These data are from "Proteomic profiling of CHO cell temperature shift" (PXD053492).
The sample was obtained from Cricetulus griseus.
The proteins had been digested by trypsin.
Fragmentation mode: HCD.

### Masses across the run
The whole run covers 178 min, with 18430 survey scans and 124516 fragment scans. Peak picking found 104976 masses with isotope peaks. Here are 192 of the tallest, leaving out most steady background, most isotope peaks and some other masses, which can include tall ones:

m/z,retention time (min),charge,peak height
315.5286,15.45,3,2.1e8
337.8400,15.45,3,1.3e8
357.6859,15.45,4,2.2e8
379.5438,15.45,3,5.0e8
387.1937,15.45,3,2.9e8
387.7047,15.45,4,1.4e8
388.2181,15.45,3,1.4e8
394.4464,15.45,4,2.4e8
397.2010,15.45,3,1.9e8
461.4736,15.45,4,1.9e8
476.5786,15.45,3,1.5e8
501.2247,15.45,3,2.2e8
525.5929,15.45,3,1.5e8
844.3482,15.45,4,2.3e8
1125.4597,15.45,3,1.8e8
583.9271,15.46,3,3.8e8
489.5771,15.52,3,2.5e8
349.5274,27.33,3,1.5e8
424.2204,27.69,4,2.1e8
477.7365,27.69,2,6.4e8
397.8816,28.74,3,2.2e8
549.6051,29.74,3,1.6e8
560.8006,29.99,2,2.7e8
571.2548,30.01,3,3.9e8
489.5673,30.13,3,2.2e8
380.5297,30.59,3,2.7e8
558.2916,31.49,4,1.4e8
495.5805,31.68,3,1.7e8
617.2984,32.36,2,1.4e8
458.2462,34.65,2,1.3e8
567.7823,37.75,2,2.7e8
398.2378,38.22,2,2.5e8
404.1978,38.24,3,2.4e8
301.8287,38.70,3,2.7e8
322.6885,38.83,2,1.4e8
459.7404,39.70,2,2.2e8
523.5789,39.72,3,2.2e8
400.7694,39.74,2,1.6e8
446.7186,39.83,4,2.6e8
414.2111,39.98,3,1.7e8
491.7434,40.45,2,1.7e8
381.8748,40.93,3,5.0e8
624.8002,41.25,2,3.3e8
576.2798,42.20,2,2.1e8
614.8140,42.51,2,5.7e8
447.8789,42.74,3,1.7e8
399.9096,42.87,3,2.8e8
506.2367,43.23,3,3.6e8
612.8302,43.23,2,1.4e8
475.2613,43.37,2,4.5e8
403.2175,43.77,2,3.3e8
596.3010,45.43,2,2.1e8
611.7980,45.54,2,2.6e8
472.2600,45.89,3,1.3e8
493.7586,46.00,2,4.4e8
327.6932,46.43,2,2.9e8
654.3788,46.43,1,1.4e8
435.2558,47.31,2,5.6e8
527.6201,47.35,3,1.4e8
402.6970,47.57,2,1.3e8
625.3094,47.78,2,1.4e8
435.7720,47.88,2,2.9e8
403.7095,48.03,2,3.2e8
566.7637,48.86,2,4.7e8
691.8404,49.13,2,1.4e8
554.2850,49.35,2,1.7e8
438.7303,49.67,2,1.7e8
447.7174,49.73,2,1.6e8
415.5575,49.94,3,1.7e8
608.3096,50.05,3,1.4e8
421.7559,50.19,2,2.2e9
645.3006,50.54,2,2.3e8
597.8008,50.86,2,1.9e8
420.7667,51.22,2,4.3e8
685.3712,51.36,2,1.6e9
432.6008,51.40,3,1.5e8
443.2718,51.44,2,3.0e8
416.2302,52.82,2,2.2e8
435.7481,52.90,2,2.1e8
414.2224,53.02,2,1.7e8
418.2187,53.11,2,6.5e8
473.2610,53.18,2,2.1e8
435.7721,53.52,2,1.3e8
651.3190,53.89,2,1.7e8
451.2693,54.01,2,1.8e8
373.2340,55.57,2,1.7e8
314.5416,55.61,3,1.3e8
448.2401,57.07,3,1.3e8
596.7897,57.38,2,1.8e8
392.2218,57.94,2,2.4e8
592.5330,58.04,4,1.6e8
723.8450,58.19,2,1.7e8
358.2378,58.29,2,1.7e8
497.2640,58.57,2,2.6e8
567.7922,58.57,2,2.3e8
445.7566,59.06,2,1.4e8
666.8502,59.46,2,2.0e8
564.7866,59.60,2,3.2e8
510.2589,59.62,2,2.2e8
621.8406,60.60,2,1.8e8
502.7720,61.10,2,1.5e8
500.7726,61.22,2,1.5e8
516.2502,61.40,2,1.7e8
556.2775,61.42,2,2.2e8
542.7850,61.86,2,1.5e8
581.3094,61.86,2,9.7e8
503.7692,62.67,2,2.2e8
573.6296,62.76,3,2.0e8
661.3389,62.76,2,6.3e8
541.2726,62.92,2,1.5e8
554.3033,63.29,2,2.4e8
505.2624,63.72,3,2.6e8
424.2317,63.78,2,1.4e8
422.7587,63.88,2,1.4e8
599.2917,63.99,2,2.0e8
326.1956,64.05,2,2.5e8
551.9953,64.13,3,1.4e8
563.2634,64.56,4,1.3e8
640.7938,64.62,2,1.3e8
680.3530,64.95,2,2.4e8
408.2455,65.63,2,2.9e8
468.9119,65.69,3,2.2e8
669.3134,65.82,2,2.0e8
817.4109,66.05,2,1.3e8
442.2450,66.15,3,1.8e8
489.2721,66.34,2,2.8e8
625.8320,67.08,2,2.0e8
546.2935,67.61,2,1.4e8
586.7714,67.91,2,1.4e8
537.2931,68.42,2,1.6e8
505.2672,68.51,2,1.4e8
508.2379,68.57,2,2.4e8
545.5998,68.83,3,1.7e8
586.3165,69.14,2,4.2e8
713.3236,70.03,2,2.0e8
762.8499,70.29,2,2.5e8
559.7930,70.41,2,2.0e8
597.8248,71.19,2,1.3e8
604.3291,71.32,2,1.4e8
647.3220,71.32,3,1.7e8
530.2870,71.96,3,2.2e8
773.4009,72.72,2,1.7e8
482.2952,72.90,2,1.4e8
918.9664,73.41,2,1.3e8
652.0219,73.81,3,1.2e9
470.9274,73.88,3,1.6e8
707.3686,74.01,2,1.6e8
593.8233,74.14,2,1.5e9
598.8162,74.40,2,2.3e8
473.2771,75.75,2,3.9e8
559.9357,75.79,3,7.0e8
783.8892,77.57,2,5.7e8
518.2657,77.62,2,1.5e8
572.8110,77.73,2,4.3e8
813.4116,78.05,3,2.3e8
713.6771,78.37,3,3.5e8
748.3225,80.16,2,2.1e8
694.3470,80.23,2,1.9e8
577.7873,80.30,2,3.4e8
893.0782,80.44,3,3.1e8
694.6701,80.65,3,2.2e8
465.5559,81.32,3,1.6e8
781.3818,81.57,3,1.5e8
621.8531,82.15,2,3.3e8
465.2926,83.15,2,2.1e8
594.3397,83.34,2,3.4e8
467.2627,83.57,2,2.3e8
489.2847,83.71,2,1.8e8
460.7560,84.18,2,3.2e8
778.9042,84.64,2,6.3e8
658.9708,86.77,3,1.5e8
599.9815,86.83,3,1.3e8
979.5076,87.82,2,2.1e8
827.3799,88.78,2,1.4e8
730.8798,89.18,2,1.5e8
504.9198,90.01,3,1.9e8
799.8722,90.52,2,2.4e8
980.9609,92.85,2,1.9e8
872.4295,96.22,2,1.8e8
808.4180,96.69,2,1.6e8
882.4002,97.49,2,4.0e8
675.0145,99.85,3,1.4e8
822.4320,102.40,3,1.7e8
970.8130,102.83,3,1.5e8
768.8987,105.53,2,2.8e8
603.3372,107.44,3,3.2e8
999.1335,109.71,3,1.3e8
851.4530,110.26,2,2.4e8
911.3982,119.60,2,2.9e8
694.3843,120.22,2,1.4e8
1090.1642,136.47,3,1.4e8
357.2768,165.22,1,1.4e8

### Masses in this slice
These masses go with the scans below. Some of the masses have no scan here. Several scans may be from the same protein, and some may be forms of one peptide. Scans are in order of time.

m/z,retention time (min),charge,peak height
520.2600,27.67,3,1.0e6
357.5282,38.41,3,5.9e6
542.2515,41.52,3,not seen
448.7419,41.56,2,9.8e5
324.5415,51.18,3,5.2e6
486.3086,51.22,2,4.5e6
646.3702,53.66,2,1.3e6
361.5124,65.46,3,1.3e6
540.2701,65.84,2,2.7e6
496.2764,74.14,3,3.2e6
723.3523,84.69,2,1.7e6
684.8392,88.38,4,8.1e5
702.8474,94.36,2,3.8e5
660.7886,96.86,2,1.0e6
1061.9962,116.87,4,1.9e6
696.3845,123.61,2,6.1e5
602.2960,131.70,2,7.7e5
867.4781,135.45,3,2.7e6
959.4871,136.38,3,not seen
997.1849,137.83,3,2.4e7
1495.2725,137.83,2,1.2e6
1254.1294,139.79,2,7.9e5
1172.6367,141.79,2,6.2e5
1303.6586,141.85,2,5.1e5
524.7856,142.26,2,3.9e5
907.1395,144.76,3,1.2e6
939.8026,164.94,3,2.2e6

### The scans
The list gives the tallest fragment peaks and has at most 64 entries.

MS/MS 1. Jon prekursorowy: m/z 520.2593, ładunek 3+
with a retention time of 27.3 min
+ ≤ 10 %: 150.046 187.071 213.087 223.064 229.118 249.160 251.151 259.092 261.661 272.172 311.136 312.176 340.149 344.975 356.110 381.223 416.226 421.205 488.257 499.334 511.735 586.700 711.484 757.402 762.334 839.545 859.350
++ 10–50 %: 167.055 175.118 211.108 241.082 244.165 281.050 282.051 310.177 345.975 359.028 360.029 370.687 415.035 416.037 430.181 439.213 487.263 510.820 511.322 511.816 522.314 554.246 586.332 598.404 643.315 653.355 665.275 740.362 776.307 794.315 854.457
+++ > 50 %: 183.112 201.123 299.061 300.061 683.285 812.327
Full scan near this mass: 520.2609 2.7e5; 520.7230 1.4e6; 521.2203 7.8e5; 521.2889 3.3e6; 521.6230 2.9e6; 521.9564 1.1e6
Likeliest peptide: KRDDDNDLVASGPR picked at isotope +1
Conf.: fair
Source protein: Inositol 1,4,5-trisphosphate receptor (Itpr2, A0A9J7GKX5), if the peptide is right
Matched peaks:
* 175.12 = y1+
* 272.17 = y2+
* 416.23 = y4+
* 430.18 = b7++
* 487.26 = y5+
* 586.33 = y6+
* 859.35 = b7+

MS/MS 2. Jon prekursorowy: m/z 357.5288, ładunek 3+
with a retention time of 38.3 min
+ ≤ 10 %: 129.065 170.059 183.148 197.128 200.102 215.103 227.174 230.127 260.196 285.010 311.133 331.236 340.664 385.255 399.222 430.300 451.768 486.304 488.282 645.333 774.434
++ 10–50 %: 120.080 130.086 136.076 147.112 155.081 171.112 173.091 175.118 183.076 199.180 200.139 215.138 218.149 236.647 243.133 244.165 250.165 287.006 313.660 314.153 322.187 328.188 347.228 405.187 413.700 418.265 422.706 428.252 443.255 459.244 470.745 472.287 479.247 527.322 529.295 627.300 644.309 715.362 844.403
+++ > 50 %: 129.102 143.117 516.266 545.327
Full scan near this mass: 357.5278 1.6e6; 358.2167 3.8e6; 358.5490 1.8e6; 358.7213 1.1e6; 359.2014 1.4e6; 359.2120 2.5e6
Likeliest peptide: LLEAQGHFR
Conf.: firm
Source protein: Spectrin alpha chain, non-erythrocytic 1 (Sptan1, A0A8C2QFY8)
Matched peaks:
* 120.08 = Imm-F
* 175.12 = y1+
* 199.18 = a2+
* 227.17 = b2+
* 230.13 = y3++
* 314.15 = y5-NH3++
* 322.19 = y2+
* 413.70 = y7-H2O++
* 422.71 = y7++
* 459.24 = y3+
* 479.25 = y8++
* 516.27 = y4+
* 627.30 = y5-NH3+
* 715.36 = y6+
* 844.40 = y7+

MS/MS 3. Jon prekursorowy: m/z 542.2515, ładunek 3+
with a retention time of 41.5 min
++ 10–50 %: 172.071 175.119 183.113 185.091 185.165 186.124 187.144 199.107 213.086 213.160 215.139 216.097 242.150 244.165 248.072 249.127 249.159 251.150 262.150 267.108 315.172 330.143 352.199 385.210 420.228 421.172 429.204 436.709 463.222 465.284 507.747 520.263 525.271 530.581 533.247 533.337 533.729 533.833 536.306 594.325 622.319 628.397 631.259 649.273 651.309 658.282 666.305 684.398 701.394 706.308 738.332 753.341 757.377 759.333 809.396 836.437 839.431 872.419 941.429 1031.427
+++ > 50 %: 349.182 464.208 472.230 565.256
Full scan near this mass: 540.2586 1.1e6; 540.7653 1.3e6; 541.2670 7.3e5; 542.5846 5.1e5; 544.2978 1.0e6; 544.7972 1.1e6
Likeliest peptide: ITIHEYDSTTDSSR
Conf.: firm
Source protein: Inositol 1,4,5-trisphosphate receptor (Itpr2, A0A9J7GKX5)
Matched peaks:
* 175.12 = y1+
* 187.14 = a2+
* 215.14 = b2+
* 262.15 = y2+
* 349.18 = y3+
* 352.20 = internal TIH
* 436.71 = b7++
* 464.21 = y4+
* 465.28 = b4+
* 565.26 = y5+
* 594.33 = b5+
* 649.27 = y11++
* 666.31 = y6+
* 753.34 = y7+
* 757.38 = b6+
* 872.42 = b7+
* 941.43 = b8-H2O+
* 1031.43 = y9+

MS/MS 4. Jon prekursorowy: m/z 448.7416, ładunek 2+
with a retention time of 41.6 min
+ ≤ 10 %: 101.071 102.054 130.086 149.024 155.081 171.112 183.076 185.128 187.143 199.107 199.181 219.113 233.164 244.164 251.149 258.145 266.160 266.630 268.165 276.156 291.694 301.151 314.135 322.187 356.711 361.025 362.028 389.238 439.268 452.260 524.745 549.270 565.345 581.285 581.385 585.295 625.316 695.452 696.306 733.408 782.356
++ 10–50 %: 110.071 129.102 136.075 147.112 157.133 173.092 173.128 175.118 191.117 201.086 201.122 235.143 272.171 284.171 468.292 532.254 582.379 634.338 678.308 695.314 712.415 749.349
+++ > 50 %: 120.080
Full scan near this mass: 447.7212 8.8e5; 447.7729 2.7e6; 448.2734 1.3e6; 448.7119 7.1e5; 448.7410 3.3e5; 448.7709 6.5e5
Likeliest peptide: TPLPTDPR
Conf.: good
Source protein: Peroxidasin (Pxdn, G3HBI1)
Matched peaks:
* 171.11 = a2+
* 175.12 = y1+
* 199.11 = b2+
* 272.17 = y2+
* 585.30 = y5+
* 625.32 = b6+
Probable second peptide in the scan: FAEC[Carbamidomethyl]LEK/2 at m/z 448.71, with y1+ 147.11, b2+ 219.11, y2+ 276.16, y3+ 389.24, y4+ 549.27, y5+ 678.31, y6+ 749.35

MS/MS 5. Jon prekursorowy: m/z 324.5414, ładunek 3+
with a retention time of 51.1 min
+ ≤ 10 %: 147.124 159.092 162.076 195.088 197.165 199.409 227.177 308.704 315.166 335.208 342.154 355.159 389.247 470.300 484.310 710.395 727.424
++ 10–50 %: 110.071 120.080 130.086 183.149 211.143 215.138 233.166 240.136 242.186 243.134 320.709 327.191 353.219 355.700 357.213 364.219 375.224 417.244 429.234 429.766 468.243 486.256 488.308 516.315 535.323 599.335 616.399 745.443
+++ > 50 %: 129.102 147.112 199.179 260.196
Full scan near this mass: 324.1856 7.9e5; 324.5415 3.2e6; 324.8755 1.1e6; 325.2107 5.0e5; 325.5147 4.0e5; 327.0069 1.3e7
Likeliest peptide: LIEKLDIK
Conf.: firm
Source protein: Elongation factor 2 (EEF2, P09445)
Matched peaks:
* 129.10 = y1-H2O+
* 130.09 = y1-NH3+
* 147.11 = y1+
* 199.18 = a2+
* 215.14 = internal IE-CO
* 227.18 = b2+
* 242.19 = y2-H2O+
* 243.13 = internal IE
* 260.20 = y2+
* 308.70 = y5++
* 357.21 = y3-H2O+
* 364.22 = y6-H2O++
* 375.22 = y3+
* 429.77 = y7++
* 470.30 = y4-H2O+
* 484.31 = b4+
* 486.26 = internal EKLD
* 488.31 = y4+
* 616.40 = y5+
* 727.42 = y6-H2O+
* 745.44 = y6+

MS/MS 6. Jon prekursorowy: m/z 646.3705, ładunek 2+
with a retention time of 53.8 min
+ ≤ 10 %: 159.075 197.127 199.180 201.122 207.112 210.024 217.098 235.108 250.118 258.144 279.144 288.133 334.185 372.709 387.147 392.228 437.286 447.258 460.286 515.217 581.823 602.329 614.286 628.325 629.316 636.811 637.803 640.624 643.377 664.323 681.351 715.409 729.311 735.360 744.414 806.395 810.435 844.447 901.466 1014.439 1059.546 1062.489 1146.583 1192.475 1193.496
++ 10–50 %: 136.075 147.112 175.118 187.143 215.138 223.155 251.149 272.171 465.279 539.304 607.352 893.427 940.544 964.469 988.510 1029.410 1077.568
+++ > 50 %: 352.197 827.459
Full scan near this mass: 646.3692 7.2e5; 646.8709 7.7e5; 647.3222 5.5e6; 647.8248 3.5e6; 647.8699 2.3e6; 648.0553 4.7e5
Likeliest peptide: TIHLPSPVTAQK
Conf.: firm
Source protein: Elongation factor 2 (EEF2, P09445)
Matched peaks:
* 147.11 = y1+
* 187.14 = a2+
* 197.13 = b2-H2O+
* 201.12 = internal VT
* 215.14 = b2+
* 223.16 = internal IH-CO
* 251.15 = internal IH
* 258.14 = y2-NH3+
* 334.19 = b3-H2O+
* 352.20 = b3+
* 437.29 = a4+
* 447.26 = y4+
* 465.28 = b4+
* 539.30 = y10++
* 643.38 = y6+
* 810.44 = y8-NH3+
* 827.46 = y8+
* 940.54 = y9+

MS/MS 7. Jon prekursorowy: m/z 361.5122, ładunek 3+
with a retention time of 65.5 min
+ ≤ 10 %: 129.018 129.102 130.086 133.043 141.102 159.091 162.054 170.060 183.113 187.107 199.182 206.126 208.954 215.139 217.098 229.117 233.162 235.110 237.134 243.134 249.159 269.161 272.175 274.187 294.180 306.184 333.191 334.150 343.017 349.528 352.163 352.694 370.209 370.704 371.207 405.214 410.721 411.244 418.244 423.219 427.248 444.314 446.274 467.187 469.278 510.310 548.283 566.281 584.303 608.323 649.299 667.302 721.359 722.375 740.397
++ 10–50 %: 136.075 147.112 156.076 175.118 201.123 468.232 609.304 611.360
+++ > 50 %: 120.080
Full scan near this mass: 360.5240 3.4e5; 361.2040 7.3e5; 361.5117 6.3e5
Likeliest peptide: FDVHDVTLH
Conf.: firm
Source protein: Elongation factor 2 (EEF2, P09445)
Matched peaks:
* 120.08 = Imm-F
* 156.08 = y1+
* 235.11 = a2+
* 269.16 = y2+
* 352.16 = internal DVH
* 370.21 = y3+
* 410.72 = y7++
* 467.19 = internal DVHD
* 468.23 = y8++
* 469.28 = y4+
* 584.30 = y5+
* 721.36 = y6+

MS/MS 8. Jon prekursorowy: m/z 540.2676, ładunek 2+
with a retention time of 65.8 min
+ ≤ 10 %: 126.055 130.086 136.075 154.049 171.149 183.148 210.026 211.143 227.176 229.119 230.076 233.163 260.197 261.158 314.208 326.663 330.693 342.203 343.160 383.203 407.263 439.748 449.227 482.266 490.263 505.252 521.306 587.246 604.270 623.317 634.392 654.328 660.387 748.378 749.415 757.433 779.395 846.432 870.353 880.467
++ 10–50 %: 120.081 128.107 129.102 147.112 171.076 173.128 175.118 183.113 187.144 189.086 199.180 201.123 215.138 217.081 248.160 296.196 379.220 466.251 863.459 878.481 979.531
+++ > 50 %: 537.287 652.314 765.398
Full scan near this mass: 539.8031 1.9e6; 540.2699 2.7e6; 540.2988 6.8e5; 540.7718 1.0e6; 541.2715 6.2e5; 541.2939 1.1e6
Likeliest peptide: SENDLNFIK
Conf.: firm
Source protein: Elongation factor 2 (EEF2, P09445)
Matched peaks:
* 120.08 = Imm-F
* 129.10 = y1-H2O+
* 130.09 = y1-NH3+
* 147.11 = y1+
* 189.09 = a2+
* 217.08 = b2+
* 260.20 = y2+
* 261.16 = y4++
* 407.26 = y3+
* 521.31 = y4+
* 634.39 = y5+
* 749.42 = y6+
* 846.43 = y7-NH3+
* 863.46 = y7+

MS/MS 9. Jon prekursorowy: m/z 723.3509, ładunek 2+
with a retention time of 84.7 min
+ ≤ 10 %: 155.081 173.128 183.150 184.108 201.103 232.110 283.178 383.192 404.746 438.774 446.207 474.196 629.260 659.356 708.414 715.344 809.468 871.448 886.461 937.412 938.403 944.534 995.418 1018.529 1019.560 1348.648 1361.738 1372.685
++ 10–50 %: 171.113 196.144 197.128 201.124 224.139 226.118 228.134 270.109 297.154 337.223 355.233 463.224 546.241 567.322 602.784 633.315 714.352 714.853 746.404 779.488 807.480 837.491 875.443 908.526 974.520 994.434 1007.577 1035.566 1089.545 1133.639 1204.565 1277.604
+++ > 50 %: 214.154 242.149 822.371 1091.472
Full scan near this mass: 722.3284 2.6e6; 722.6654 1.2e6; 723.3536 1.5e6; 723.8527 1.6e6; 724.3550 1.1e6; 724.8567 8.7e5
Likeliest peptide: QILPGDPFDNSSR
Conf.: firm
Source protein: Elongation factor 2 (EEF2, P09445)
Matched peaks:
* 155.08 = internal PG
* 214.15 = a2+
* 224.14 = b2-H2O+
* 242.15 = b2+
* 270.11 = internal PGD
* 337.22 = b3-H2O+
* 355.23 = b3+
* 383.19 = internal LPGD
* 463.22 = y4+
* 474.20 = internal PFDN
* 546.24 = y10++
* 602.78 = y11++
* 714.35 = prec-H2O++
* 714.85 = prec-H2O++ iso1
* 822.37 = y7+
* 1091.47 = y10+
* 1204.57 = y11+

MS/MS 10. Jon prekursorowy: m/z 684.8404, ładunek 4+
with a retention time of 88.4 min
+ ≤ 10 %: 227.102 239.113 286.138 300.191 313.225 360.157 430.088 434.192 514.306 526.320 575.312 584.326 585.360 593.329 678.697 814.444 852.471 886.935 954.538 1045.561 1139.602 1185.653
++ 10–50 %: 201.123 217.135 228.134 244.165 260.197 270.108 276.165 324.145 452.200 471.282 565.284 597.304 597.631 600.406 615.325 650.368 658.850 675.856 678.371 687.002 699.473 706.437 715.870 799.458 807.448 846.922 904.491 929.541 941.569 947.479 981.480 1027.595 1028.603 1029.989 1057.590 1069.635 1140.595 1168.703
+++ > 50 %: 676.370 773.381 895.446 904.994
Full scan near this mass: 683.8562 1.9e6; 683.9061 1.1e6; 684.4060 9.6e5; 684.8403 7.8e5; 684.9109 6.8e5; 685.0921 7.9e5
Likeliest peptide: HWQILPGDPFDNSSRPSQVVAETR
Conf.: firm
Source protein: a variant or close relative of Elongation factor 2 (EEF2, P09445)
Matched peaks:
* 270.11 = internal PGD
* 276.17 = y2+
* 324.15 = b2+
* 360.16 = internal DPF
* 434.19 = b3-H2O+
* 452.20 = b3+
* 565.28 = b4+
* 575.31 = y5+
* 597.30 = y16+++
* 615.33 = y11++
* 658.85 = y12++
* 678.37 = b5+
* 687.00 = y19+++
* 715.87 = y13++
* 773.38 = y14++
* 814.44 = b7-H2O+
* 846.92 = y15++
* 886.94 = y16-NH3++
* 895.45 = y16++
* 947.48 = b8+
* 981.48 = y18++
* 1029.99 = y19++

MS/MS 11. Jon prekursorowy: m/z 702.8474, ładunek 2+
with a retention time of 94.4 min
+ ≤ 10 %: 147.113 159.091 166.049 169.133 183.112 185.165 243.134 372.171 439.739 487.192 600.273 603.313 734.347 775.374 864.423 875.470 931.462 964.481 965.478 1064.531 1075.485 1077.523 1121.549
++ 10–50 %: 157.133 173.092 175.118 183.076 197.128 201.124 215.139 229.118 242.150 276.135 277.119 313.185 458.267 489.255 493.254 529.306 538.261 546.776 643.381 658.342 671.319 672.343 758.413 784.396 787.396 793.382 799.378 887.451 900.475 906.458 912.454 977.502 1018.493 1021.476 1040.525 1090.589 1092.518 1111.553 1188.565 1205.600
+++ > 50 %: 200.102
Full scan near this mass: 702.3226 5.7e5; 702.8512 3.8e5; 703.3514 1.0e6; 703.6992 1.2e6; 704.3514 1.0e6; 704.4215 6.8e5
Likeliest peptide: AQLADSFHLQQF
Conf.: firm
Source protein: Spectrin alpha chain, non-erythrocytic 1 (Sptan1, A0A8C2QFY8)
Matched peaks:
* 183.08 = b2-NH3+
* 200.10 = b2+
* 276.14 = y2-H2O+
* 277.12 = y2-NH3+
* 313.19 = b3+
* 487.19 = internal DSFH
* 603.31 = y10++
* 672.34 = y5+
* 906.46 = y7+
* 965.48 = b9-H2O+
* 1021.48 = y8+
* 1075.49 = y9-NH3+
* 1092.52 = y9+
* 1111.55 = b10+
* 1188.57 = y10-NH3+
* 1205.60 = y10+

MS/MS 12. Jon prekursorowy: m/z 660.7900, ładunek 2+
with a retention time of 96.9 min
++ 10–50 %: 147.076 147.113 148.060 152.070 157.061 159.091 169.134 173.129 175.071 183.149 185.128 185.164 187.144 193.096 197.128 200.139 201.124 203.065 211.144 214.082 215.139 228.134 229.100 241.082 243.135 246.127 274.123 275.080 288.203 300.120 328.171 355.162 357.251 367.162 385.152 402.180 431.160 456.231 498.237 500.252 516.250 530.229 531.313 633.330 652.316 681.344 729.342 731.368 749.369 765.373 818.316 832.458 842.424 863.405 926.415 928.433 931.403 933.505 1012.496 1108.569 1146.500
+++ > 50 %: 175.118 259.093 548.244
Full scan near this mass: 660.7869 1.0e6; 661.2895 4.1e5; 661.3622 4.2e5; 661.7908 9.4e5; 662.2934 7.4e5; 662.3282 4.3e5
Likeliest peptide: SDPMVQC[Carbamidomethyl]IIEE
Conf.: firm
Source protein: Elongation factor 2 (EEF2, P09445)
Matched peaks:
* 148.06 = y1+
* 175.07 = a2+
* 203.07 = b2+
* 259.09 = y2-H2O+
* 300.12 = b3+
* 431.16 = b4+
* 530.23 = b5+
* 818.32 = b7+
* 931.40 = b8+

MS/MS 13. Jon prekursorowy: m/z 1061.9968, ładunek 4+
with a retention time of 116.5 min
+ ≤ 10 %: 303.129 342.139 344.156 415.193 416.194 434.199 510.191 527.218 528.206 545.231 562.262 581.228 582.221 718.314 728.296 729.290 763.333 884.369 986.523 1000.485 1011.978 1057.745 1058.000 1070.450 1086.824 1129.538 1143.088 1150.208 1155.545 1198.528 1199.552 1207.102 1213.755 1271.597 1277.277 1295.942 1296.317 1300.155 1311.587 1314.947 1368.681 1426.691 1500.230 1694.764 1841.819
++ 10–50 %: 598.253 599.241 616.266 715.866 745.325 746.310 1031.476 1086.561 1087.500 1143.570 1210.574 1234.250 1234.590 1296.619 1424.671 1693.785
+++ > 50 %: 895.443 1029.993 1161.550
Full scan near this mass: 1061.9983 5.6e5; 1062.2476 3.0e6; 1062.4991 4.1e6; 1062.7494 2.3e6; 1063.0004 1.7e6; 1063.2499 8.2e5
Relative to scan 10, the neutral mass is about 1508.63 Da heavier. Shared peaks include scan 10's y13++, y16++ and y19++.
Likeliest peptide: SNTGGQAFPQC[Carbamidomethyl]VFDHWQILPGDPFDNSSRPSQVVAETR
Conf.: good
Source protein: a variant or close relative of Elongation factor 2 (EEF2, P09445)
Matched peaks:
* 303.13 = b3+
* 342.14 = b4-H2O+
* 344.16 = internal TGGQ
* 527.22 = b6-H2O+
* 528.21 = b6-NH3+
* 545.23 = b6+
* 598.25 = b7-H2O+
* 599.24 = b7-NH3+
* 616.27 = b7+
* 715.87 = y13++
* 745.33 = b8-H2O+
* 746.31 = b8-NH3+
* 763.33 = b8+
* 895.44 = y16++
* 986.52 = y9+
* 1029.99 = y19++
* 1057.75 = prec-NH3++++
* 1058.00 = prec-NH3++++ iso1
* 1143.09 = y21++
* 1161.55 = y30+++
* 1207.10 = y22++
* 1210.57 = y31+++
* 1234.25 = y32+++
* 1234.59 = y32+++ iso1
* 1295.94 = y34+++
* 1300.16 = y23++
* 1314.95 = y35+++
* 1368.68 = y24++

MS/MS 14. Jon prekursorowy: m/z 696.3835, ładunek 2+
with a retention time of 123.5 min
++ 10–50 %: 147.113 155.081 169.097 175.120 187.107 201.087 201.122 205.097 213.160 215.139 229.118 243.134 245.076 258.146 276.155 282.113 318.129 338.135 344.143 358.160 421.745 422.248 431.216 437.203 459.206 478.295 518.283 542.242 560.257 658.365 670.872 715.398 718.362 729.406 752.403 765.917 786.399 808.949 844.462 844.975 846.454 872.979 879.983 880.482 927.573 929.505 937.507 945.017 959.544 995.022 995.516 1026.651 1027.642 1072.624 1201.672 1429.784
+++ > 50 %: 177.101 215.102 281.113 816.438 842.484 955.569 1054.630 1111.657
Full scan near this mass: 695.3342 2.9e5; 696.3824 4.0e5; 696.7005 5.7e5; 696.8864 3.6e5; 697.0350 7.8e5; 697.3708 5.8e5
Likeliest peptide: RPFGISALIVGFD
Conf.: firm
Source protein: Proteasome subunit alpha type (Psma7, A0A3L7HJ58)
Matched peaks:
* 258.15 = internal GIS
* 281.11 = y2+
* 338.14 = y3+
* 421.75 = b8++
* 437.20 = y4+
* 478.30 = b9++
* 658.37 = b6+
* 729.41 = b7+
* 842.48 = b8+
* 927.57 = a9+
* 955.57 = b9+
* 1054.63 = b10+
* 1111.66 = b11+

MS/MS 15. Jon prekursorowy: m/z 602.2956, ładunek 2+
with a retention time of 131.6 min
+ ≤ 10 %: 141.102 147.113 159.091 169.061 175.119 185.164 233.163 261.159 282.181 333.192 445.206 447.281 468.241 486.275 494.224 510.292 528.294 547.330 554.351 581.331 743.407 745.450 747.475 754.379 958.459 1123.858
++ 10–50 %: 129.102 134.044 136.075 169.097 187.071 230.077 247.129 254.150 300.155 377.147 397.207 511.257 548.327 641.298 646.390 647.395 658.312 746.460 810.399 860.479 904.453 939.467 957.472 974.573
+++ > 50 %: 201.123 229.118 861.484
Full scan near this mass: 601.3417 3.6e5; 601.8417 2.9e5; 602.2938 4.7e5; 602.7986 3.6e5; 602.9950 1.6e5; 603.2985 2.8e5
Likeliest peptide: EGIPALDNFLD
Conf.: firm
Source protein: Elongation factor 2 (EEF2, P09445)
Matched peaks:
* 134.04 = y1+
* 169.06 = b2-H2O+
* 187.07 = b2+
* 229.12 = y2-H2O+
* 247.13 = y2+
* 282.18 = internal IPA
* 300.16 = b3+
* 377.15 = internal DNF
* 397.21 = b4+
* 468.24 = b5+
* 581.33 = b6+
* 810.40 = b8+
* 904.45 = y8+
* 939.47 = b9-H2O+
* 957.47 = b9+

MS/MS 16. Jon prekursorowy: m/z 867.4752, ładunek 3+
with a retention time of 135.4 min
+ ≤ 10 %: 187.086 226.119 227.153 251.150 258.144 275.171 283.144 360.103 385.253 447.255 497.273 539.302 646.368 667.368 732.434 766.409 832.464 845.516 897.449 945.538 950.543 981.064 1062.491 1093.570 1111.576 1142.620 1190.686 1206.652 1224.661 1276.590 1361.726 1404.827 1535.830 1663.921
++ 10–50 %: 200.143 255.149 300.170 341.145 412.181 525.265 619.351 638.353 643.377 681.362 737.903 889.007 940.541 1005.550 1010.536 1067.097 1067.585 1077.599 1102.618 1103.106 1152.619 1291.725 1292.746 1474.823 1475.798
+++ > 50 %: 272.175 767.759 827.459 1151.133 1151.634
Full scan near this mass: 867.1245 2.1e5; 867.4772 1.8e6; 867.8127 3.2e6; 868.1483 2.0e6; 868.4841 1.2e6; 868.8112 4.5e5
Relative to scan 6, the neutral mass is about 1308.68 Da heavier. Recurring here: scan 6's y4+, y6+, y8+, y9+ and y10++.
Likeliest peptide: WLPAGDALLQMITIHLPSPVTAQK
Conf.: firm
Source protein: Elongation factor 2 (EEF2, P09445)
Matched peaks:
* 226.12 = internal PAG
* 251.15 = internal IH
* 258.14 = y2-NH3+
* 272.18 = a2+
* 275.17 = y2+
* 300.17 = b2+
* 341.15 = internal PAGD
* 412.18 = internal PAGDA
* 447.26 = y4+
* 497.27 = internal PVTAQ
* 525.27 = internal PAGDAL
* 539.30 = y10++
* 643.38 = y6+
* 646.37 = y12++
* 767.76 = y22+++
* 827.46 = y8+
* 832.46 = y15++
* 889.01 = y16++
* 940.54 = y9+
* 945.54 = y17++
* 981.06 = y18++
* 1067.10 = y20++
* 1077.60 = y10+
* 1102.62 = y21++
* 1142.62 = y22-NH3++
* 1151.13 = y22++
* 1151.63 = y22++ iso1
* 1190.69 = y11+
* 1291.73 = y12+
* 1404.83 = y13+
* 1663.92 = y15+

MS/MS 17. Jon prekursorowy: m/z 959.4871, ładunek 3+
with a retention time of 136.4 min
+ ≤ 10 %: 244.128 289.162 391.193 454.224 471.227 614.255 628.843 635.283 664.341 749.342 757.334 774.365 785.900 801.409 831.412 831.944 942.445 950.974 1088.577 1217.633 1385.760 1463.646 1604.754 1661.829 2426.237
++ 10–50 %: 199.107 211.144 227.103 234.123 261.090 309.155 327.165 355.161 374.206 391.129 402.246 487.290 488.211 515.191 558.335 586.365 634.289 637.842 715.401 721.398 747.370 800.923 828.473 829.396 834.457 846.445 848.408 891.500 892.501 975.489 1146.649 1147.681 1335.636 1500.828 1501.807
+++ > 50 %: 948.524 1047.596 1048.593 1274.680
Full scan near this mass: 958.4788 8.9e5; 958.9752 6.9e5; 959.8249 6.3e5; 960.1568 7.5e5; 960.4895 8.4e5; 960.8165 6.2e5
Likeliest peptide: MEPIYLVEIQC[Carbamidomethyl]PEQVVGGIYGVLNR
Conf.: firm
Source protein: Elongation factor 2 (EEF2, P09445)
Matched peaks:
* 261.09 = b2+
* 289.16 = y2+
* 355.16 = internal PEQ
* 374.21 = internal PIY
* 402.25 = y3+
* 471.23 = b4+
* 487.29 = internal PIYL
* 515.19 = internal QC[Carbamidomethyl]PE
* 558.34 = y5+
* 634.29 = b5+
* 715.40 = internal PIYLVE
* 721.40 = y6+
* 747.37 = b6+
* 846.45 = b7+
* 891.50 = y8+
* 892.50 = y8+ iso1
* 948.52 = y9+
* 975.49 = b8+
* 1047.60 = y10+
* 1048.59 = y10+ iso1
* 1088.58 = b9+
* 1146.65 = y11+
* 1385.76 = y13-H2O+
* 1500.83 = y14+

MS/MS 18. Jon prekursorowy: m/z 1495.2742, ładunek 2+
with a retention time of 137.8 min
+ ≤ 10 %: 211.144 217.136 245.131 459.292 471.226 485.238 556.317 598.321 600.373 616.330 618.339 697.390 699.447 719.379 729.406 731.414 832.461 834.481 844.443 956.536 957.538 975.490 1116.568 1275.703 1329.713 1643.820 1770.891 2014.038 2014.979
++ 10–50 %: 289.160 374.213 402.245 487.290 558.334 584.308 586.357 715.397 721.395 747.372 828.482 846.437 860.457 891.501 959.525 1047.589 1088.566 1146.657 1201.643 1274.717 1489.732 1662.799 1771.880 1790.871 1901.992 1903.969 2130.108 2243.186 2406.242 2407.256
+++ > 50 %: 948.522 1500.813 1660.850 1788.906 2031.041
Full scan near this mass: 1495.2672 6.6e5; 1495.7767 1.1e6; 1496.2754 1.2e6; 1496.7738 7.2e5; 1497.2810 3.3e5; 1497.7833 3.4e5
Relative to scan 17, the neutral mass is about 113.09 Da heavier. The peaks in common include that scan's y3+, y5+, y6+, y8+, y9+, y10+, y11+ and y14+. Moved by the same mass: scan 17's b4+ to 584.31 (b5+ here), b5+ to 747.37 (b6+ here), b6+ to 860.46 (b7+ here), b7+ to 959.53 (b8+ here), b8+ to 1088.57 (b9+ here).
Likeliest peptide: LMEPIYLVEIQC[Carbamidomethyl]PEQVVGGIYGVLNR
Conf.: firm
Source protein: Elongation factor 2 (EEF2, P09445)
Matched peaks:
* 211.14 = internal PI
* 217.14 = a2+
* 245.13 = b2+
* 289.16 = y2+
* 402.25 = y3+
* 471.23 = b4+
* 487.29 = internal PIYL
* 556.32 = a5+
* 558.33 = y5+
* 584.31 = b5+
* 586.36 = internal PIYLV
* 715.40 = internal PIYLVE
* 719.38 = a6+
* 721.40 = y6+
* 747.37 = b6+
* 832.46 = a7+
* 834.48 = y7+
* 860.46 = b7+
* 891.50 = y8+
* 948.52 = y9+
* 959.53 = b8+
* 1047.59 = y10+
* 1088.57 = b9+
* 1146.66 = y11+
* 1201.64 = b10+
* 1274.72 = y12+
* 1329.71 = b11+
* 1489.73 = b12+
* 1500.81 = y14+
* 1643.82 = y15-NH3+
* 1660.85 = y15+
* 1770.89 = y16-H2O+
* 1771.88 = y16-NH3+
* 1788.91 = y16+
* 1901.99 = y17+
* 2031.04 = y18+
* 2130.11 = y19+
* 2243.19 = y20+
* 2406.24 = y21+
* 2407.26 = y21+ iso1

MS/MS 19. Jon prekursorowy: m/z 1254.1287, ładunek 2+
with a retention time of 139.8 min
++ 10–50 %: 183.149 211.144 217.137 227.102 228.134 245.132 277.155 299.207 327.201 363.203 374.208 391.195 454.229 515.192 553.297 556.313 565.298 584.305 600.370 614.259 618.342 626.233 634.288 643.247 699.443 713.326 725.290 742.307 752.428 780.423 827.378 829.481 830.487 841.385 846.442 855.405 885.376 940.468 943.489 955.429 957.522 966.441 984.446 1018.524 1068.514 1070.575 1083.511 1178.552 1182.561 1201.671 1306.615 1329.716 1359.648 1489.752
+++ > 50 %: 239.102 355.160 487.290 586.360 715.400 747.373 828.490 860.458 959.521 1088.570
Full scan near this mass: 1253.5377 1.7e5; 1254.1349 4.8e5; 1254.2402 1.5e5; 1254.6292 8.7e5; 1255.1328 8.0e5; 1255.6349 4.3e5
Against scan 18, this peptide measures about 482.29 Da lighter. The peaks in common include scan 18's b2+, b5+, b6+, b7+, b8+, b9+, b11+ and b12+. Shifted by that mass: scan 18's y6+ to 239.10 (y2+ here), y10+ to 565.30 (y6+ here), y14+ to 1018.52 (y10+ here), y15+ to 1178.55 (y11+ here), y16+ to 1306.62 (y12+ here).
Likeliest peptide: LMEPIYLVEIQC[Carbamidomethyl]PEQVVGGIYG
Conf.: firm
Source protein: Elongation factor 2 (EEF2, P09445)
Matched peaks:
* 217.14 = a2+
* 228.13 = internal GGI
* 239.10 = y2+
* 245.13 = b2+
* 327.20 = internal QVV
* 355.16 = internal PEQ
* 374.21 = internal PIY
* 391.20 = y4-H2O+
* 454.23 = internal PEQV
* 487.29 = internal PIYL
* 515.19 = internal QC[Carbamidomethyl]PE
* 553.30 = internal PEQVV
* 556.31 = a5+
* 565.30 = y6+
* 584.31 = b5+
* 586.36 = internal PIYLV
* 715.40 = internal PIYLVE
* 747.37 = b6+
* 860.46 = b7+
* 959.52 = b8+
* 1018.52 = y10+
* 1070.58 = b9-H2O+
* 1088.57 = b9+
* 1178.55 = y11+
* 1201.67 = b10+
* 1306.62 = y12+
* 1329.72 = b11+
* 1489.75 = b12+

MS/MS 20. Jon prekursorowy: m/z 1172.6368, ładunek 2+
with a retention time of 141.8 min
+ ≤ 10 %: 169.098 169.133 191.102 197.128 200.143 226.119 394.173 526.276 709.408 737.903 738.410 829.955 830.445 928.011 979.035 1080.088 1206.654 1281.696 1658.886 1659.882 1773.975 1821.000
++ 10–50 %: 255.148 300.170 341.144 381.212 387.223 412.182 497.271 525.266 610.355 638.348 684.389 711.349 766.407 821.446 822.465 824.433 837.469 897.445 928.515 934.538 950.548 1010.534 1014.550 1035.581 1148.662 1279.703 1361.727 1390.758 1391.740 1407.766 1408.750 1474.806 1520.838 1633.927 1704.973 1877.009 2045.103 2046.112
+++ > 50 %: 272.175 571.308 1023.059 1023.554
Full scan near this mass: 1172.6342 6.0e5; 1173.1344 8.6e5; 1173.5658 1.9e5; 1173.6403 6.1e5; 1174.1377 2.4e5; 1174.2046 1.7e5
Relative to scan 16, this peptide measures about 256.14 Da lighter. Recurring here: scan 16's b2+. Moved by the same mass: that scan's y6+ to 387.22 (y4+ here), y8+ to 571.31 (y6+ here), y9+ to 684.39 (y7+ here), y10+ to 821.45 (y8+ here), y11+ to 934.54 (y9+ here).
Likeliest peptide: WLPAGDALLQMITIHLPSPVTA
Conf.: firm
Source protein: Elongation factor 2 (EEF2, P09445)
Matched peaks:
* 169.10 = internal PA
* 169.13 = internal PV-CO
* 191.10 = y2+
* 197.13 = internal PV
* 226.12 = internal PAG
* 272.18 = a2+
* 300.17 = b2+
* 341.14 = internal PAGD
* 381.21 = internal PSPV
* 387.22 = y4+
* 412.18 = internal PAGDA
* 525.27 = internal PAGDAL
* 571.31 = y6+
* 684.39 = y7+
* 711.35 = b7+
* 821.45 = y8+
* 824.43 = b8+
* 934.54 = y9+
* 1014.55 = y20-NH3++
* 1023.06 = y20++
* 1023.55 = y20++ iso1
* 1035.58 = y10+
* 1148.66 = y11+
* 1279.70 = y12+
* 1390.76 = y13-NH3+
* 1407.77 = y13+
* 1520.84 = y14+
* 1633.93 = y15+
* 1704.97 = y16+
* 1773.98 = b16+
* 1877.01 = y18+
* 2045.10 = y20+
* 2046.11 = y20+ iso1

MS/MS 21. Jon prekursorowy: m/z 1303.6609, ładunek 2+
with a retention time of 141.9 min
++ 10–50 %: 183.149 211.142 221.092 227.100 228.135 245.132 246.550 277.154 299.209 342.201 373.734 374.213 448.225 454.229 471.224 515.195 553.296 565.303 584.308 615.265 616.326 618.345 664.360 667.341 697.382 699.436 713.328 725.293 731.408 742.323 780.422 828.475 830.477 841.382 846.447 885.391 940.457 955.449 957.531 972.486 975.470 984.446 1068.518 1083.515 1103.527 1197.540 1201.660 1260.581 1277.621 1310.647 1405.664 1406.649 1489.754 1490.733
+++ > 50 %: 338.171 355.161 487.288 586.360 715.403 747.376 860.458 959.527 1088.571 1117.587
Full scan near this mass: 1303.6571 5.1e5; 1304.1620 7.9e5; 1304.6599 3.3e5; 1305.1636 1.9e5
Compared with scan 19, this peptide measures about 99.06 Da heavier. The peaks in common include that scan's b2+, b5+, b6+, b7+, b8+, b9+, b10+ and b12+. Shifted by that mass: that scan's y2+ to 338.17 (y3+ here), y6+ to 664.36 (y7+ here), y10+ to 1117.59 (y11+ here), y11+ to 1277.62 (y12+ here), y12+ to 1405.66 (y13+ here).
Likeliest peptide: LMEPIYLVEIQC[Carbamidomethyl]PEQVVGGIYGV
Conf.: firm
Source protein: Elongation factor 2 (EEF2, P09445)
Matched peaks:
* 228.14 = internal GGI
* 245.13 = b2+
* 338.17 = y3+
* 342.20 = internal LVE
* 355.16 = internal PEQ
* 454.23 = internal PEQV
* 471.22 = b4+
* 487.29 = internal PIYL
* 515.20 = internal QC[Carbamidomethyl]PE
* 553.30 = internal PEQVV
* 565.30 = y6+
* 584.31 = b5+
* 586.36 = internal PIYLV
* 664.36 = y7+
* 715.40 = internal PIYLVE
* 747.38 = b6+
* 860.46 = b7+
* 959.53 = b8+
* 1088.57 = b9+
* 1117.59 = y11+
* 1201.66 = b10+
* 1260.58 = y12-NH3+
* 1277.62 = y12+
* 1405.66 = y13+
* 1489.75 = b12+

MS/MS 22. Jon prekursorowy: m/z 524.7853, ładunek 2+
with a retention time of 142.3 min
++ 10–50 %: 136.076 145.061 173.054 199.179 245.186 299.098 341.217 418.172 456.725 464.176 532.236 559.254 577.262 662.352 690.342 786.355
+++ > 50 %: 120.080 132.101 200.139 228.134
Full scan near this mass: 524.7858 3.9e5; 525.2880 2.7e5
Likeliest peptide: DGSGFLINLI
Conf.: firm
Source protein: Elongation factor 2 (EEF2, P09445)
Matched peaks:
* 120.08 = Imm-F
* 132.10 = y1+
* 145.06 = a2+
* 173.05 = b2+
* 200.14 = internal IN-CO
* 228.13 = internal IN
* 245.19 = y2+
* 299.10 = b4-H2O+
* 341.22 = y3-H2O+
* 464.18 = b5+
* 559.25 = b6-H2O+
* 577.26 = b6+
* 662.35 = a7+
* 690.34 = b7+

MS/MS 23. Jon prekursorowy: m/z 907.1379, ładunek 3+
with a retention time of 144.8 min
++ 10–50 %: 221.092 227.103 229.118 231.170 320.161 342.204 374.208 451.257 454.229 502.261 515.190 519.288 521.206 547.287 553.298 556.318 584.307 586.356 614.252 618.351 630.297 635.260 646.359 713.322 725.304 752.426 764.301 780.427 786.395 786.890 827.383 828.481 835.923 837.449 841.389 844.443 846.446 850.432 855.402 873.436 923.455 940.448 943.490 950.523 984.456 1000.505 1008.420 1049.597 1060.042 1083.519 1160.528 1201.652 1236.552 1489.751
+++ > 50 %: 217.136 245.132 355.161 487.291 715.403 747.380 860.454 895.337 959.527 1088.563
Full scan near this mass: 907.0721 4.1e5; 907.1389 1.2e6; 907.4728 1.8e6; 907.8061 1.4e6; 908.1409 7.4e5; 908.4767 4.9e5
Against scan 21, this peptide measures about 113.08 Da heavier. Shared peaks include scan 21's b2+, b5+, b6+, b7+, b8+, b9+, b10+ and b12+. Moved by the same mass: scan 21's y3+ to 451.26 (y4+ here).
Likeliest peptide: LMEPIYLVEIQC[Carbamidomethyl]PEQVVGGIYGVL
Conf.: good
Source protein: Elongation factor 2 (EEF2, P09445)
Matched peaks:
* 217.14 = a2+
* 231.17 = y2+
* 245.13 = b2+
* 320.16 = internal YGV
* 342.20 = internal LVE
* 355.16 = internal PEQ
* 374.21 = internal PIY
* 451.26 = y4+
* 454.23 = internal PEQV
* 487.29 = internal PIYL
* 515.19 = internal QC[Carbamidomethyl]PE
* 553.30 = internal PEQVV
* 556.32 = a5+
* 584.31 = b5+
* 586.36 = internal PIYLV
* 715.40 = internal PIYLVE
* 747.38 = b6+
* 860.45 = b7+
* 959.53 = b8+
* 1088.56 = b9+
* 1201.65 = b10+
* 1489.75 = b12+

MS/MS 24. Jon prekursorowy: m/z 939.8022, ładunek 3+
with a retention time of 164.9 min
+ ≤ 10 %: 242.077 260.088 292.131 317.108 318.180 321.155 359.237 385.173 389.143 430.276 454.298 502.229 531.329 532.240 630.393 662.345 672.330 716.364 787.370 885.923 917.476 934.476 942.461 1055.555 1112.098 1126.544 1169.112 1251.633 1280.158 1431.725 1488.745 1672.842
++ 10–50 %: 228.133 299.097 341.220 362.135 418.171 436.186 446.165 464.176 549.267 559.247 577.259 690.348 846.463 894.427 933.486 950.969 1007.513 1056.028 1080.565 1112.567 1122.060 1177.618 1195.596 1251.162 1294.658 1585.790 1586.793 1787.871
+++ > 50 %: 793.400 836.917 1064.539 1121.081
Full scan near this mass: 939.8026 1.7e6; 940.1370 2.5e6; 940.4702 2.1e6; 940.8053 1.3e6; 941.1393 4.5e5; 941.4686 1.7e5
Against scan 22, the neutral mass is about 1768.83 Da heavier. Shared peaks include scan 22's b5+, b6+ and b7+.
Likeliest peptide: DGSGFLINLIDSPGHVDFSSEVTAALR
Conf.: firm
Source protein: Elongation factor 2 (EEF2, P09445)
Matched peaks:
* 228.13 = internal IN
* 242.08 = b3-H2O+
* 260.09 = b3+
* 292.13 = internal SGF
* 299.10 = b4-H2O+
* 317.11 = b4+
* 318.18 = internal GFL
* 341.22 = internal LIN
* 359.24 = y3+
* 430.28 = y4+
* 446.17 = b5-H2O+
* 454.30 = internal LINL
* 464.18 = b5+
* 531.33 = y5+
* 549.27 = a6+
* 559.25 = b6-H2O+
* 577.26 = b6+
* 630.39 = y6+
* 662.35 = a7+
* 672.33 = b7-H2O+
* 690.35 = b7+
* 716.36 = y13++
* 787.37 = b8-NH3+
* 793.40 = y15++
* 836.92 = y16++
* 846.46 = y8+
* 885.92 = y17-NH3++
* 894.43 = y17++
* 917.48 = b9+
* 933.49 = y9+
* 942.46 = y18-NH3++
* 950.97 = y18++
* 1007.51 = y19++
* 1056.03 = y20-NH3++
* 1064.54 = y20++
* 1080.57 = y10+
* 1112.57 = y21-NH3++
* 1121.08 = y21++
* 1169.11 = y22-NH3++
* 1177.62 = y22++
* 1195.60 = y11+
* 1251.16 = y23++
* 1294.66 = y12+
* 1431.73 = y13+
* 1488.75 = y14+
* 1585.79 = y15+
* 1586.79 = y15+ iso1
* 1672.84 = y16+
* 1787.87 = y17+

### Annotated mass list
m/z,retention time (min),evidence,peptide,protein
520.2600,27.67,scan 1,KRDDDNDLVASGPR picked at isotope +1 (uncertain),"Itpr2, if the peptide is right"
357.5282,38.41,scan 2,LLEAQGHFR,Sptan1
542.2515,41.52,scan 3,ITIHEYDSTTDSSR,Itpr2
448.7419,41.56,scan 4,TPLPTDPR,Pxdn
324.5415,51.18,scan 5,LIEKLDIK,EEF2
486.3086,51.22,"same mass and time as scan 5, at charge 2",LIEKLDIK,EEF2
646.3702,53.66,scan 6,TIHLPSPVTAQK,EEF2
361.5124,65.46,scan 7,FDVHDVTLH,EEF2
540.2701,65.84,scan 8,SENDLNFIK,EEF2
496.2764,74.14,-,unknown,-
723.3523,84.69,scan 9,QILPGDPFDNSSR,EEF2
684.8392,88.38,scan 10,HWQILPGDPFDNSSRPSQVVAETR,a variant or close relative of EEF2
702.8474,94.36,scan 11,AQLADSFHLQQF,Sptan1
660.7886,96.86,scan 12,SDPMVQC[Carbamidomethyl]IIEE,EEF2
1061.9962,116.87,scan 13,SNTGGQAFPQC[Carbamidomethyl]VFDHWQILPGDPFDNSSRPSQVVAETR,a variant or close relative of EEF2
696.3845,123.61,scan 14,RPFGISALIVGFD,Psma7
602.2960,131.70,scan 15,EGIPALDNFLD,EEF2
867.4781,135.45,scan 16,WLPAGDALLQMITIHLPSPVTAQK,EEF2
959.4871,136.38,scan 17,MEPIYLVEIQC[Carbamidomethyl]PEQVVGGIYGVLNR,EEF2
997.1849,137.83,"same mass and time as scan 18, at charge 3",LMEPIYLVEIQC[Carbamidomethyl]PEQVVGGIYGVLNR,EEF2
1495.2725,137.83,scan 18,LMEPIYLVEIQC[Carbamidomethyl]PEQVVGGIYGVLNR,EEF2
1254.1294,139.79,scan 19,LMEPIYLVEIQC[Carbamidomethyl]PEQVVGGIYG,EEF2
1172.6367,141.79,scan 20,WLPAGDALLQMITIHLPSPVTA,EEF2
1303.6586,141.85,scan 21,LMEPIYLVEIQC[Carbamidomethyl]PEQVVGGIYGV,EEF2
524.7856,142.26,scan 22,DGSGFLINLI,EEF2
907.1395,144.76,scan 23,LMEPIYLVEIQC[Carbamidomethyl]PEQVVGGIYGVL,EEF2
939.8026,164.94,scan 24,DGSGFLINLIDSPGHVDFSSEVTAALR,EEF2

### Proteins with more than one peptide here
- Scans 2 and 11: 2 peptides of Spectrin alpha chain, non-erythrocytic 1 (Sptan1, A0A8C2QFY8). These scans cover residues 567-578 and 2084-2092 of its 2498 residues.
- Scans 5, 6, 7, 8, 9, 10, 12, 13, 15, 16, 17, 18, 19, 20, 21, 22, 23 and 24: 18 peptides of Elongation factor 2 (EEF2, P09445) or of its close relatives.